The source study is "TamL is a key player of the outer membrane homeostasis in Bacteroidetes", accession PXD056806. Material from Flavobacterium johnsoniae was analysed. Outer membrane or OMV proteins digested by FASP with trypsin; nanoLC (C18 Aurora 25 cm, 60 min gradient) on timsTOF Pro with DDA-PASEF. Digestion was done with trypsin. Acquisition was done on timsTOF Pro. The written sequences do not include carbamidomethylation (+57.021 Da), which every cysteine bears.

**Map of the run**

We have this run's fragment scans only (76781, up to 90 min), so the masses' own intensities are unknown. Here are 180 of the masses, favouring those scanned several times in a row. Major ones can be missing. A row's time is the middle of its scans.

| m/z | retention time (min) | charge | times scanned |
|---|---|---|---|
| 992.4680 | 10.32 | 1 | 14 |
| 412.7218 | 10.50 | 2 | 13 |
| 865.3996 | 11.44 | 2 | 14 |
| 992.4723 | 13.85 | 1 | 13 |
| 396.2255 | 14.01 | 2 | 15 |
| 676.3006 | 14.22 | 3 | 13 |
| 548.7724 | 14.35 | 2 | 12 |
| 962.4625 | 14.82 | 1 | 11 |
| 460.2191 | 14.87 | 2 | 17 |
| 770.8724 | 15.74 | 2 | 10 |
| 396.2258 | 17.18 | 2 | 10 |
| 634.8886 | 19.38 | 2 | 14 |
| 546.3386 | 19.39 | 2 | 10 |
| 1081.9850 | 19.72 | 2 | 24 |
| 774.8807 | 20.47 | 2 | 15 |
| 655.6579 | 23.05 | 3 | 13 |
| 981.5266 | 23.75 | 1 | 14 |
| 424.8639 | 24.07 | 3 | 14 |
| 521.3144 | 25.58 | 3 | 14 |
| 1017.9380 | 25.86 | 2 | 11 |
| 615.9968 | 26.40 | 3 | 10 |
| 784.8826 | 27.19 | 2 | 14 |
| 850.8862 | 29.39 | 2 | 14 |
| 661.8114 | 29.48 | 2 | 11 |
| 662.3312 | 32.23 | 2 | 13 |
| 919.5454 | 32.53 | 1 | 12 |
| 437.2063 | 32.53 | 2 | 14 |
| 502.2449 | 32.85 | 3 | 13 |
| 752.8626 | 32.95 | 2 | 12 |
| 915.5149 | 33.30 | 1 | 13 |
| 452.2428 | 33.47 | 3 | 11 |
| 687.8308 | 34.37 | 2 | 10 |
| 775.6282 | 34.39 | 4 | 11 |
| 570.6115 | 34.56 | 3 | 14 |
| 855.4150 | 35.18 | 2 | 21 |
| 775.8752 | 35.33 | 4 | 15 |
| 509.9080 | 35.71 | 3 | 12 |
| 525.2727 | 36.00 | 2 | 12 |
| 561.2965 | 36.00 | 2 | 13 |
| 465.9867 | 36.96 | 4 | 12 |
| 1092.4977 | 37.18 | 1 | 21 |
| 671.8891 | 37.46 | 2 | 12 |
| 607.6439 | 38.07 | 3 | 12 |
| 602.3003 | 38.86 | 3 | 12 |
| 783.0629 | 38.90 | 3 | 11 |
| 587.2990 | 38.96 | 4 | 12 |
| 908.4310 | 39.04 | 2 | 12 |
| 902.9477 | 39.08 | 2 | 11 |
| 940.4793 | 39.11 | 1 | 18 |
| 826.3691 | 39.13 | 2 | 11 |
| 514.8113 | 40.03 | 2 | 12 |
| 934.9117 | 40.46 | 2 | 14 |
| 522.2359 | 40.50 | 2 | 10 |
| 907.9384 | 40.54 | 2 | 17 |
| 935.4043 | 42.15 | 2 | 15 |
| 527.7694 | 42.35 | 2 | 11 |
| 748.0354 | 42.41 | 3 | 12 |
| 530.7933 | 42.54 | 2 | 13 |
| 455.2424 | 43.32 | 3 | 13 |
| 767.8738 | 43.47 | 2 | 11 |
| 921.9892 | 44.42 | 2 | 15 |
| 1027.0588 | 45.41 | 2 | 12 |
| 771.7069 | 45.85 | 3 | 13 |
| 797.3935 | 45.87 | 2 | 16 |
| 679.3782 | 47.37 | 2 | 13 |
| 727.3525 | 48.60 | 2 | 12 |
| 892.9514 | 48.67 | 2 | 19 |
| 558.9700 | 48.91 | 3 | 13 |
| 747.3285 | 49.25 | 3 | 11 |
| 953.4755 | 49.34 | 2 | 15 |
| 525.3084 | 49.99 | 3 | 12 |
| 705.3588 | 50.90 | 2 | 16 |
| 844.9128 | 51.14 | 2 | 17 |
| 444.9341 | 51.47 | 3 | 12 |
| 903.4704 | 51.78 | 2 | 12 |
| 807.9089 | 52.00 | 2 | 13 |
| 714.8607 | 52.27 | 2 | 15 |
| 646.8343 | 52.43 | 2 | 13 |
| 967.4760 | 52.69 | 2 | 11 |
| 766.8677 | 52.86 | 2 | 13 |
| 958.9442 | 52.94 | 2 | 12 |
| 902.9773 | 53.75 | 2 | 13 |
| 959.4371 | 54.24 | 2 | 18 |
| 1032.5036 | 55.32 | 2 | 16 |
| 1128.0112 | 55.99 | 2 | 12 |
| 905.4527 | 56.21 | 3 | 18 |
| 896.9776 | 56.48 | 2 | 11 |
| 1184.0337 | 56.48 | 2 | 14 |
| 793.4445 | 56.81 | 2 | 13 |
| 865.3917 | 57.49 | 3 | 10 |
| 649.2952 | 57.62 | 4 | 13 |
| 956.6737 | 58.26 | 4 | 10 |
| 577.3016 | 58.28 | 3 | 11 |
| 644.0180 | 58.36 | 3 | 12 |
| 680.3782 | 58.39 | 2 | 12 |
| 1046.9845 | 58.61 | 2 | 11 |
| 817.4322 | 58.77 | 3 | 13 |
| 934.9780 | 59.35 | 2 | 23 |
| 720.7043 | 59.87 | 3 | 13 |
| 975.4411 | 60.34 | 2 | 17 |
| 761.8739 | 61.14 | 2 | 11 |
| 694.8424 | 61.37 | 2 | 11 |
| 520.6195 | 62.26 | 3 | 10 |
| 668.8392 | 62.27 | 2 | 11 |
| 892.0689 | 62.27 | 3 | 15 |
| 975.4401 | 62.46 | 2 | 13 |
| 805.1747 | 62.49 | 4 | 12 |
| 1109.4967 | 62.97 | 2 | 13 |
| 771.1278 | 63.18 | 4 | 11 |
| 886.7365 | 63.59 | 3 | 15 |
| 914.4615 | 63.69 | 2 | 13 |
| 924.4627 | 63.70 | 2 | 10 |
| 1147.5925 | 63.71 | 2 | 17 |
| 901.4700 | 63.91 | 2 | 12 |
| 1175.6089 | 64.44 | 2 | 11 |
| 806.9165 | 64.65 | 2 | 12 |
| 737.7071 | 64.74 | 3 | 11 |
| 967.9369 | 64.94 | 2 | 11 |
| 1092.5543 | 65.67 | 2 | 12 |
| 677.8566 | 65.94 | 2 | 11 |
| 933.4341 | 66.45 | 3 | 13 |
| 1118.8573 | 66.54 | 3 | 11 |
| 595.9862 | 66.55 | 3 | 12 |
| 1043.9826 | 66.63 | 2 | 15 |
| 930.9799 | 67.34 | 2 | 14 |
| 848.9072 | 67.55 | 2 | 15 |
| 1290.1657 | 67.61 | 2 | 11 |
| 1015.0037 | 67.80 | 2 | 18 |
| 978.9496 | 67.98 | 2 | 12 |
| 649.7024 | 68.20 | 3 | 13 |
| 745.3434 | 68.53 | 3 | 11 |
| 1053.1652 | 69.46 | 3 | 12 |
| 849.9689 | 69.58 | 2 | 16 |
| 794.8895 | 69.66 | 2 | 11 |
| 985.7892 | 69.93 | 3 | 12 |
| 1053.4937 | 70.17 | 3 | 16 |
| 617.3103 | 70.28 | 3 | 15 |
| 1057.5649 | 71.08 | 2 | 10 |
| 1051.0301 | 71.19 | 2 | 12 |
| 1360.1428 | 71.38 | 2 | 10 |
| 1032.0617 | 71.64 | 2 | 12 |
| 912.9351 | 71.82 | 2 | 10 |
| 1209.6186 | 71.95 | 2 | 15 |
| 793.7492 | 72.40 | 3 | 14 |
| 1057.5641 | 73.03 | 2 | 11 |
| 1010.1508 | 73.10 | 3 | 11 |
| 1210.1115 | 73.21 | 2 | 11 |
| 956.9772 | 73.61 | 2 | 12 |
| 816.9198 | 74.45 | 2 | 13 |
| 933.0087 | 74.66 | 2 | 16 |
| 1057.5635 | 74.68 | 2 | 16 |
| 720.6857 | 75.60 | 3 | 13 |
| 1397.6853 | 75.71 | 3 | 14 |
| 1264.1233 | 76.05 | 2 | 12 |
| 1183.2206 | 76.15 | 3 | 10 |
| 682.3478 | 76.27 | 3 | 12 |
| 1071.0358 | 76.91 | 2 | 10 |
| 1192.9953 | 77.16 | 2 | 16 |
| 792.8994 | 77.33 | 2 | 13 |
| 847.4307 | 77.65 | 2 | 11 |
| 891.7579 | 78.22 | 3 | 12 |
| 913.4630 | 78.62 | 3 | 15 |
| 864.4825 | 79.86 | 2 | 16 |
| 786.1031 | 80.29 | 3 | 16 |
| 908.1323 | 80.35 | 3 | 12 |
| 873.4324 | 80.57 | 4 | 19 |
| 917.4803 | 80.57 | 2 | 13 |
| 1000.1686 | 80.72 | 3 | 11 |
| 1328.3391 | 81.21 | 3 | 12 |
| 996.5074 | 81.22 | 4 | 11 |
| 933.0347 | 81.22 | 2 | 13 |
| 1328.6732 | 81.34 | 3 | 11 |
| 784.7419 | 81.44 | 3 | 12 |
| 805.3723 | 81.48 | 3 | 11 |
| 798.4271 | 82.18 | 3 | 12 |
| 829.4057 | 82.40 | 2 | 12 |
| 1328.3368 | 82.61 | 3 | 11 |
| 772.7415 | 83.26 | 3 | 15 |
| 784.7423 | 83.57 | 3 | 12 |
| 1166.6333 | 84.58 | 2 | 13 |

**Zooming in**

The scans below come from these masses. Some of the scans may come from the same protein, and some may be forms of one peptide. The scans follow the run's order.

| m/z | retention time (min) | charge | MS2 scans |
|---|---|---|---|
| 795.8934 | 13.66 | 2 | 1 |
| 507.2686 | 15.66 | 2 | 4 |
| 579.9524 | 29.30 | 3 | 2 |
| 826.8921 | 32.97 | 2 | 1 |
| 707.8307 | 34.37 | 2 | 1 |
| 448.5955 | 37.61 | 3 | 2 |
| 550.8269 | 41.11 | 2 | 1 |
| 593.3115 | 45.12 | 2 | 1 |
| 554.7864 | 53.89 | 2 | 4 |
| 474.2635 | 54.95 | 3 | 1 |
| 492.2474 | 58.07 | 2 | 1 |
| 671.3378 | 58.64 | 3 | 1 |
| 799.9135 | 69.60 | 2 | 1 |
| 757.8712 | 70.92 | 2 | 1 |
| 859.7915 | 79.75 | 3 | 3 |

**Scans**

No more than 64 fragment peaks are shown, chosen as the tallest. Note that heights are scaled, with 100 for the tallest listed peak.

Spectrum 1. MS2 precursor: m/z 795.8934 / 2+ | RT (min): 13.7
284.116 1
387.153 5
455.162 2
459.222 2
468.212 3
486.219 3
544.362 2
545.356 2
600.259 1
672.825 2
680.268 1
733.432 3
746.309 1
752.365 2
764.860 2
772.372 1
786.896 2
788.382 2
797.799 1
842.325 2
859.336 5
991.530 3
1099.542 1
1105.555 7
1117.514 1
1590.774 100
Peak assignments:
- b(4), 387.153
- b(5)-H2O, 468.212
- b(5), 486.219
- y(5), 544.362
- b(6), 600.259
- y(15)++, 752.365
- prec-H2O++, 786.896
- b(9)-NH3, 842.325
- b(9), 859.336
- y(10), 991.530
- y(11), 1105.555
- prec, 1590.774
Suggested sequence: SPDSVNGSDSTAGLKR
P(correct): 90%
Protein: Type I restriction enzyme endonuclease subunit (Fjoh_4396, A5FBL4)

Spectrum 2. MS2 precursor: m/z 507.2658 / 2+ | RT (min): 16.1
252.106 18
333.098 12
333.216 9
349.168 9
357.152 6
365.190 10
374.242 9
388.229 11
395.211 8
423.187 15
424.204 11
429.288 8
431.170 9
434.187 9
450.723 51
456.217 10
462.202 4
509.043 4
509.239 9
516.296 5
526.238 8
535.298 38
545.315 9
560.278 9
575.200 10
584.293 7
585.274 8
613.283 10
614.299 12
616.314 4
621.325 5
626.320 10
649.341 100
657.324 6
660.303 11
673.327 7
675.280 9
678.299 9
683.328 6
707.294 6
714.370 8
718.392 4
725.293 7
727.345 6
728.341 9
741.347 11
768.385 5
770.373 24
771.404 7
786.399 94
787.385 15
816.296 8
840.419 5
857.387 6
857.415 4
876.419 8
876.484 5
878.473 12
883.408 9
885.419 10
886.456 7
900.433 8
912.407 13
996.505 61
Peak assignments:
- b(3), 365.190
- y(3), 388.229
- y(7)++, 450.723
- b(4)-NH3, 462.202
- y(4), 535.298
- y(5), 649.341
- y(6), 786.399
- y(7)-NH3, 883.408
- y(7), 900.433
Suggested sequence: LNHNFNVR
P(correct): 99%
Protein: DUF4421 domain-containing protein (Fjoh_2169, A5FHX0)

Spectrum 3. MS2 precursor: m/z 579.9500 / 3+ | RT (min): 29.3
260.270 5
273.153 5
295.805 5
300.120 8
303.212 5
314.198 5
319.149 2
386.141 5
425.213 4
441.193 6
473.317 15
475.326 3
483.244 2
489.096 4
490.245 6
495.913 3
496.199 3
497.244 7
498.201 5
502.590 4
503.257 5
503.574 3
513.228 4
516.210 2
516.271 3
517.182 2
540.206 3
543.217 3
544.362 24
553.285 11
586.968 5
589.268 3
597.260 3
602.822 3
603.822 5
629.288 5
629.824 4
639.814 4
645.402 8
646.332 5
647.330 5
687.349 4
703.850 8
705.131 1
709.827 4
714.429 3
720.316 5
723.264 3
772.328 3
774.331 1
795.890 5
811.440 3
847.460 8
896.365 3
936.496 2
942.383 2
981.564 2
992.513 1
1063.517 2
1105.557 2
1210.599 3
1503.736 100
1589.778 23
Peak assignments:
- internal-SPD, 300.120
- y(2), 303.212
- y(6)-H2O++, 314.198
- y(4), 473.317
- internal-PDSVN, 513.228
- b(5)-H2O, 516.210
- y(5), 544.362
- y(11)++, 553.285
- y(12)++, 602.822
- y(6), 645.402
- y(13)++, 646.332
- y(14)++, 703.850
- y(7)-H2O, 714.429
- y(16)++, 795.890
- y(8), 847.460
- y(11), 1105.557
- y(15), 1503.736
Suggested sequence: FSPDSVNGSDSTAGLKR
P(correct): 99%
Protein: Type I restriction enzyme endonuclease subunit (Fjoh_4396, A5FBL4)

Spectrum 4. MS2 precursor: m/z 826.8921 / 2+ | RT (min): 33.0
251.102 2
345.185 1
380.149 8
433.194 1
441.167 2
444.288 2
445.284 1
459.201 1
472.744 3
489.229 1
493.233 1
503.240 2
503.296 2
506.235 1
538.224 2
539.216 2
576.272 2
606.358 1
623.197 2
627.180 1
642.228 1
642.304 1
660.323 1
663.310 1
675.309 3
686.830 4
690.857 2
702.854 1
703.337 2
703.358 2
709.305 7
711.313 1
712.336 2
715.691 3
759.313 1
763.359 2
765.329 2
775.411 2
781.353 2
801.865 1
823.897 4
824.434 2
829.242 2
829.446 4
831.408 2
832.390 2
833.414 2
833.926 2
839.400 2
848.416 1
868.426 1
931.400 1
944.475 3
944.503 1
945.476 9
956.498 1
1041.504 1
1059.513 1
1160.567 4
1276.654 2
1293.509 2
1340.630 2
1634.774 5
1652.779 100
Peak assignments:
- b(2), 251.102
- b(3), 380.149
- y(8)++, 472.744
- b(4), 493.233
- b(5)-H2O, 576.272
- b(6), 709.305
- y(8), 944.475
- y(9)-H2O, 1041.504
- y(9), 1059.513
- y(10), 1160.567
- prec, 1652.779
Suggested sequence: SYELTDPVDRENSK
P(correct): 90%
Protein: DUF4421 domain-containing protein (Fjoh_2169, A5FHX0)

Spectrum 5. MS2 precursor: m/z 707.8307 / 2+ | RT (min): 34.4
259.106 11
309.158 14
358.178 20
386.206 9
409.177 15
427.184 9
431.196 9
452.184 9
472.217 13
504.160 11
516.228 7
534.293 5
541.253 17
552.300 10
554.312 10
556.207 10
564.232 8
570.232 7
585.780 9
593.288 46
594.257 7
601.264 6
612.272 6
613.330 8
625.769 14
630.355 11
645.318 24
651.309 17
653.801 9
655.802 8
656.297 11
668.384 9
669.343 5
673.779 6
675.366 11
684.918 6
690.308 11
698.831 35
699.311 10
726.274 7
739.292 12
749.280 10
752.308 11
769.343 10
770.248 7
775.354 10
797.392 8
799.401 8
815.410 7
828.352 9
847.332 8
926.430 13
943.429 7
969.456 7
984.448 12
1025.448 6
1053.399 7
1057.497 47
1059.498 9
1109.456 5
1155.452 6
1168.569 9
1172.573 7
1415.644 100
Peak assignments:
- b(3), 358.178
- b(4), 472.217
- y(4)-H2O, 534.293
- y(4), 552.300
- y(9)++, 593.288
- b(5), 601.264
- b(10)-H2O++, 625.769
- prec-H2O++, 698.831
- prec-NH3++, 699.311
- y(7)-NH3, 926.430
- y(7), 943.429
- y(8), 1057.497
- b(9), 1155.452
- y(9)-NH3, 1168.569
Suggested sequence: NDKNEFDYEIK
P(correct): 99%
Protein: Hypothetical lipoprotein (Fjoh_0607, A5FMC1)

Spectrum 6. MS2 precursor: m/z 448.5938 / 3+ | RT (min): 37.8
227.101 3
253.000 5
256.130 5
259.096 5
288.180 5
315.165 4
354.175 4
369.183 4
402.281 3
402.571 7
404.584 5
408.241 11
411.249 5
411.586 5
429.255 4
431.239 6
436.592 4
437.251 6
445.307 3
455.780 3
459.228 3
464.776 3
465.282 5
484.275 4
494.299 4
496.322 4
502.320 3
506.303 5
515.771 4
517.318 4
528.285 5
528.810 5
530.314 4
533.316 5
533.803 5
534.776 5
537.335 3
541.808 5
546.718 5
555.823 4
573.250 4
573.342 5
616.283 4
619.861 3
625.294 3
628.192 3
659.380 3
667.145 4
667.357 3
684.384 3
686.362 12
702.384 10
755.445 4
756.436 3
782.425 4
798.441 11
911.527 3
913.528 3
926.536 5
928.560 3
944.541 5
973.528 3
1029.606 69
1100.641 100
Peak assignments:
- b(2)-NH3, 227.101
- b(3), 315.165
- y(6)++, 408.241
- y(7)-H2O++, 455.780
- y(7)++, 464.776
- y(8)-H2O++, 506.303
- y(4), 573.342
- y(5)-H2O, 684.384
- y(5), 702.384
- y(6)-NH3, 798.441
- y(7)-NH3, 911.527
- y(7), 928.560
- y(8), 1029.606
- y(9), 1100.641
Suggested sequence: DKATLIEEIRR
P(correct): 99%
Protein: Type I restriction enzyme endonuclease subunit (Fjoh_4396, A5FBL4)

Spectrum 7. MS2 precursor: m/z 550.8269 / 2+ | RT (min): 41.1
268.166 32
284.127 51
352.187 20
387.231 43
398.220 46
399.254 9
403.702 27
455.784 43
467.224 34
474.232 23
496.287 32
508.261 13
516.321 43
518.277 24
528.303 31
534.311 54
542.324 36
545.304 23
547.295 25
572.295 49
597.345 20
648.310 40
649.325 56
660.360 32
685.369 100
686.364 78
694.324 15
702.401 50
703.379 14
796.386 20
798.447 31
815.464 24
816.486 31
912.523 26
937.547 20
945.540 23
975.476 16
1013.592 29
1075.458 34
Peak assignments:
- b(3)-H2O, 268.166
- b(4), 399.254
- y(7)-H2O++, 455.784
- b(5), 528.303
- y(5)-NH3, 685.369
- y(5), 702.401
- y(6)-NH3, 798.447
- y(6), 815.464
Suggested sequence: ATLIEEIRR
P(correct): 90%
Protein: Type I restriction enzyme endonuclease subunit (Fjoh_4396, A5FBL4)

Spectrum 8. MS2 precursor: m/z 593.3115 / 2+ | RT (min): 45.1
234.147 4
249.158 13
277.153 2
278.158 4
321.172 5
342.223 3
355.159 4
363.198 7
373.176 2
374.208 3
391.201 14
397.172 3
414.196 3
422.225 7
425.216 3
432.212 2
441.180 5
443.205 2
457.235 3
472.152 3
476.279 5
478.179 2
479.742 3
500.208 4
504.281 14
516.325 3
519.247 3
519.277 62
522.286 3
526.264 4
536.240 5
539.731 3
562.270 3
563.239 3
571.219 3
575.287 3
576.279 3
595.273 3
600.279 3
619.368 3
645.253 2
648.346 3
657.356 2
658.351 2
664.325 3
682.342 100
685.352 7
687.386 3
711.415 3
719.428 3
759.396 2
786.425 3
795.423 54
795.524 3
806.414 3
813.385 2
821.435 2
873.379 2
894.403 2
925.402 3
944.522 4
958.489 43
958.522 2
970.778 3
Peak assignments:
- y(2), 234.147
- internal-IY-CO, 249.158
- internal-IY, 277.153
- y(3), 321.172
- internal-IYP, 374.208
- b(4), 391.201
- y(4), 422.225
- y(8)++, 479.742
- b(5), 504.281
- y(5), 519.277
- y(6)-H2O, 664.325
- y(6), 682.342
- y(7), 795.423
- y(8), 958.489
Suggested sequence: GGIYIYPTSSK
P(correct): 99%
Protein: Fructose-1,6-bisphosphatase class 1 (fbp, A5FMJ5)

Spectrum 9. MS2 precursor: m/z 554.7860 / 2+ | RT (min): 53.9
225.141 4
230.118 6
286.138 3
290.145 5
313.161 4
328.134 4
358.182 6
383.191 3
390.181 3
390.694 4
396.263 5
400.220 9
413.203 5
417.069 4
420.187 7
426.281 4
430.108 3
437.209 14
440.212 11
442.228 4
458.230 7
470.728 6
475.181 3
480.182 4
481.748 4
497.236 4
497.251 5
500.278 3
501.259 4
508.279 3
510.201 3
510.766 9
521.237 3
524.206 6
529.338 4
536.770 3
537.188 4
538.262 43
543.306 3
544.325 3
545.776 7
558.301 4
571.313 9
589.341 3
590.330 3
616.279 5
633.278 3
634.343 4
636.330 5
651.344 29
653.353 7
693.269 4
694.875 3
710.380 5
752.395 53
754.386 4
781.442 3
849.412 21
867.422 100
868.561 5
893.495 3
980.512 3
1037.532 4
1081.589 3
Peak assignments:
- internal-GID, 286.138
- y(2), 290.145
- y(3)-NH3, 420.187
- y(3), 437.209
- b(5)-H2O, 440.212
- b(5), 458.230
- y(8)-H2O++, 481.748
- y(4)-NH3, 521.237
- y(4), 538.262
- prec-H2O++, 545.776
- b(6), 571.313
- y(5), 651.344
- y(6), 752.395
- y(7)-H2O, 849.412
- y(7), 867.422
- y(8), 980.512
- y(9), 1037.532
Suggested sequence: AGIDTITFDR
P(correct): 99%
Protein: Large ribosomal subunit protein uL18 (rplR, A0A1J7CP06)

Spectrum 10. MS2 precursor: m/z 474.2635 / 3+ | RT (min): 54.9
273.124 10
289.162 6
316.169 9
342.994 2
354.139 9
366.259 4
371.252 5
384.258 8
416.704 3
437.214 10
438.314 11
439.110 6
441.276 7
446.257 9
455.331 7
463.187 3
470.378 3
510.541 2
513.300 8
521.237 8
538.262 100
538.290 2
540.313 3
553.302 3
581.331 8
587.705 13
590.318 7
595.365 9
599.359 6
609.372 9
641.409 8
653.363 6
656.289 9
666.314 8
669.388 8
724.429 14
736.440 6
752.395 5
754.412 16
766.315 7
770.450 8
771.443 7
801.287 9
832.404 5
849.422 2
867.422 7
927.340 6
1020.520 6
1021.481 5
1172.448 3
Compared with scan 9, the neutral mass is about 312.21 Da heavier. Recurring here: scan 9's y(3), y(4), y(6) and y(7). Shifted by that mass: scan 9's b(5) to 770.450 (b(8) here).
Peak assignments:
- y(2)-NH3, 273.124
- b(4), 384.258
- y(3), 437.214
- b(5), 441.276
- y(4)-NH3, 521.237
- y(4), 538.262
- b(7), 669.388
- y(6), 752.395
- b(8), 770.450
- y(7)-H2O, 849.422
- y(7), 867.422
- y(9)-NH3, 1020.520
Suggested sequence: ALKAGIDTITFDR
P(correct): 99%
Protein: Large ribosomal subunit protein uL18 (rplR, A0A1J7CP06)

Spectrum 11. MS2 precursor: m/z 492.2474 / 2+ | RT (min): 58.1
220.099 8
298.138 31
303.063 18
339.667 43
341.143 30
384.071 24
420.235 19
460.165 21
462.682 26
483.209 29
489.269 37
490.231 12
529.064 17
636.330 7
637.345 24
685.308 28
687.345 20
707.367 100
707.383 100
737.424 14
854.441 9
Peak assignments:
- y(4), 489.269
- internal-FDLN, 490.231
- y(5), 636.330
- y(6), 707.367
- y(7), 854.441
Suggested sequence: EFAFDLNK
P(correct): 99%
Protein: DUF4421 domain-containing protein (Fjoh_2169, A5FHX0)

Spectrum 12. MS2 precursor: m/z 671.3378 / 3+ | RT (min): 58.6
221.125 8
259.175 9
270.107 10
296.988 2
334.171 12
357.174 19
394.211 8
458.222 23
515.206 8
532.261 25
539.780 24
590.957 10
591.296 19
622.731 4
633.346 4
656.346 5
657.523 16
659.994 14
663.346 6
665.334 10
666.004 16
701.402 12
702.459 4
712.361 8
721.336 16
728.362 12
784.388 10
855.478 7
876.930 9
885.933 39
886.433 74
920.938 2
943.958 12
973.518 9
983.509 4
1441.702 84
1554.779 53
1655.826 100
Compared with scan 9, the neutral mass is about 903.43 Da heavier. Recurring here: that scan's b(5). Moved by the same mass: that scan's y(4) to 1441.702 (y(12) here), y(5) to 1554.779 (y(13) here), y(6) to 1655.826 (y(14) here).
Peak assignments:
- b(4), 357.174
- b(5), 458.222
- y(4), 532.261
- y(9)++, 539.780
- y(15)+++, 590.957
- y(15)+++ isotope, 591.296
- prec-H2O+++, 665.334
- y(15)-H2O++, 876.930
- y(15)++, 885.933
- y(15)++ isotope, 886.433
- y(12), 1441.702
- y(13), 1554.779
- y(14), 1655.826
Suggested sequence: AGIDTITFDRGGYLYHGR
P(correct): 90%
Protein: Large ribosomal subunit protein uL18 (rplR, A0A1J7CP06)

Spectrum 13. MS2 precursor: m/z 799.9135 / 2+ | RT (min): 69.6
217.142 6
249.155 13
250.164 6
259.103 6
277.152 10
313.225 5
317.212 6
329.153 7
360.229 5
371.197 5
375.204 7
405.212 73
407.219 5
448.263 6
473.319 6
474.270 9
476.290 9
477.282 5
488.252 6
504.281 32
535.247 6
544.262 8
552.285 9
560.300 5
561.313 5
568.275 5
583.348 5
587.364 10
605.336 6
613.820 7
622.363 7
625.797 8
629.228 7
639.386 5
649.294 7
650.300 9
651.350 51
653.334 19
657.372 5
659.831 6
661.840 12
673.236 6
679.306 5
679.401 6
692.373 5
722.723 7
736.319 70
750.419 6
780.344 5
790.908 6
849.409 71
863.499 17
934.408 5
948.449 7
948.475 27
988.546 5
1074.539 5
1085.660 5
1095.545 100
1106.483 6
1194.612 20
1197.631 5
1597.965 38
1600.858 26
Peak assignments:
- a(2), 249.155
- internal-SNG, 259.103
- b(2), 277.152
- internal-FVI, 360.229
- internal-QVF, 375.204
- b(3), 405.212
- internal-QVFV, 474.270
- a(4), 476.290
- b(4), 504.281
- y(5), 535.247
- y(6), 649.294
- b(5), 651.350
- y(12)-NH3++, 653.334
- y(12)++, 661.840
- y(7), 736.319
- b(6), 750.419
- prec-H2O++, 790.908
- y(8), 849.409
- b(7), 863.499
- y(9), 948.475
- y(10), 1095.545
- y(11), 1194.612
Suggested sequence: YLQVFVISNGTDSR
P(correct): 99%
Protein: Type I restriction enzyme endonuclease subunit (Fjoh_4396, A5FBL4)

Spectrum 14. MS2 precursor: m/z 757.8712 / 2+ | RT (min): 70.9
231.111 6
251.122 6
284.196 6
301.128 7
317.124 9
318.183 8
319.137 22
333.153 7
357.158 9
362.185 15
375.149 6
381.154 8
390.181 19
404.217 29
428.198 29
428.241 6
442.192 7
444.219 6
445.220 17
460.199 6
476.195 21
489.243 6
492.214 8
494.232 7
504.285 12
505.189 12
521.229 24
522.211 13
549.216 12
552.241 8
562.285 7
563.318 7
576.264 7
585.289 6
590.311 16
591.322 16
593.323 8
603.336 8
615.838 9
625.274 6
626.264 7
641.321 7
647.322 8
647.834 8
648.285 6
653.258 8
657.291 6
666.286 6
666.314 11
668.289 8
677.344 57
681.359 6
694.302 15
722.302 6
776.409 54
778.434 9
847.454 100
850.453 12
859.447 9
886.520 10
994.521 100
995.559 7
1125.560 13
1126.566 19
Peak assignments:
- b(3)-H2O, 301.128
- internal-FAV, 318.183
- b(3), 319.137
- internal-FNA, 333.153
- a(4), 362.185
- b(4), 390.181
- y(4), 404.217
- y(10)-NH3++, 489.243
- y(6), 590.311
- y(13)-NH3++, 647.322
- b(6), 668.289
- y(7), 677.344
- b(7)-NH3, 722.302
- y(8), 776.409
- y(9), 847.454
- y(10), 994.521
- y(11), 1125.560
Suggested sequence: GFNAMFAVSSVDAAK
P(correct): 99%
Protein: Type I restriction enzyme endonuclease subunit (Fjoh_4396, A5FBL4)

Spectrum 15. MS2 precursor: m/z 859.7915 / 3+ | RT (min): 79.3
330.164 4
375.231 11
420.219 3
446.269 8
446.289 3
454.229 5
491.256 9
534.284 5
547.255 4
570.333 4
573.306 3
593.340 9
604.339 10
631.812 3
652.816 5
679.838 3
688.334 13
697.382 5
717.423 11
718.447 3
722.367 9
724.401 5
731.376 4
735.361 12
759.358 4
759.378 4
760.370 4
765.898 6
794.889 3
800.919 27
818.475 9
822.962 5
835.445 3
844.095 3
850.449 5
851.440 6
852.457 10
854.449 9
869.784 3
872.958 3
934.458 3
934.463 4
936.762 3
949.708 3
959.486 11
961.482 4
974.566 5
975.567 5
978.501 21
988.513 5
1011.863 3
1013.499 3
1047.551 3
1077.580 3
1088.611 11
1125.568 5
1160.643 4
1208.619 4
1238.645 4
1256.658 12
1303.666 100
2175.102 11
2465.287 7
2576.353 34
Peak assignments:
- y(4), 420.219
- y(5), 491.256
- y(6), 604.339
- y(7), 717.423
- b(6), 735.361
- y(15)++, 765.898
- y(8), 818.475
- b(8), 934.463
- y(10), 974.566
- y(10) isotope, 975.567
- b(18)-H2O++, 978.501
- b(9), 1047.551
- y(11), 1088.611
- b(10), 1160.643
Suggested sequence: SNKEIYAQLIDDVNGVTILAASSR
P(correct): 90%
Protein: Large ribosomal subunit protein uL18 (rplR, A0A1J7CP06)

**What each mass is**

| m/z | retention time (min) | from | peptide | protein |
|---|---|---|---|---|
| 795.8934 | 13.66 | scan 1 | SPDSVNGSDSTAGLKR | Type I restriction enzyme endonuclease subunit (A5FBL4) |
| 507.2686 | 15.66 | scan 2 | LNHNFNVR | DUF4421 domain-containing protein (A5FHX0) |
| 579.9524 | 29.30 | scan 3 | FSPDSVNGSDSTAGLKR | Type I restriction enzyme endonuclease subunit (A5FBL4) |
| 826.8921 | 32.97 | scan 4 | SYELTDPVDRENSK | DUF4421 domain-containing protein (A5FHX0) |
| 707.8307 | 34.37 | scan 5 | NDKNEFDYEIK | Hypothetical lipoprotein (A5FMC1) |
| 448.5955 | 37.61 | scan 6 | DKATLIEEIRR | Type I restriction enzyme endonuclease subunit (A5FBL4) |
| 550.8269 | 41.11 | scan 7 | ATLIEEIRR | Type I restriction enzyme endonuclease subunit (A5FBL4) |
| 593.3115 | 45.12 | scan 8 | GGIYIYPTSSK | fbp |
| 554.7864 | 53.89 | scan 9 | AGIDTITFDR | rplR |
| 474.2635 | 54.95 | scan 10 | ALKAGIDTITFDR | rplR |
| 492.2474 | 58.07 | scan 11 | EFAFDLNK | DUF4421 domain-containing protein (A5FHX0) |
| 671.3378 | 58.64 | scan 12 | AGIDTITFDRGGYLYHGR | rplR |
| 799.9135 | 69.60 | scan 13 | YLQVFVISNGTDSR | Type I restriction enzyme endonuclease subunit (A5FBL4) |
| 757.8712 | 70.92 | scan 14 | GFNAMFAVSSVDAAK | Type I restriction enzyme endonuclease subunit (A5FBL4) |
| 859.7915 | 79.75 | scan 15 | SNKEIYAQLIDDVNGVTILAASSR | rplR |

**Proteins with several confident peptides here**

- Scans 1, 3, 6, 7, 13 and 14: 6 peptides of Type I restriction enzyme endonuclease subunit (Fjoh_4396, A5FBL4). These scans cover residues 202-215, 358-374, 543-557 and 906-916 of its 1038 residues.
- Scans 2, 4 and 11: 3 peptides of DUF4421 domain-containing protein (Fjoh_2169, A5FHX0). These scans cover residues 55-62, 85-98 and 106-113 of its 409 residues.
- Scans 9, 10, 12 and 15: 4 peptides of Large ribosomal subunit protein uL18 (rplR, A0A1J7CP06). These scans cover residues 34-57 and 81-101 of its 116 residues.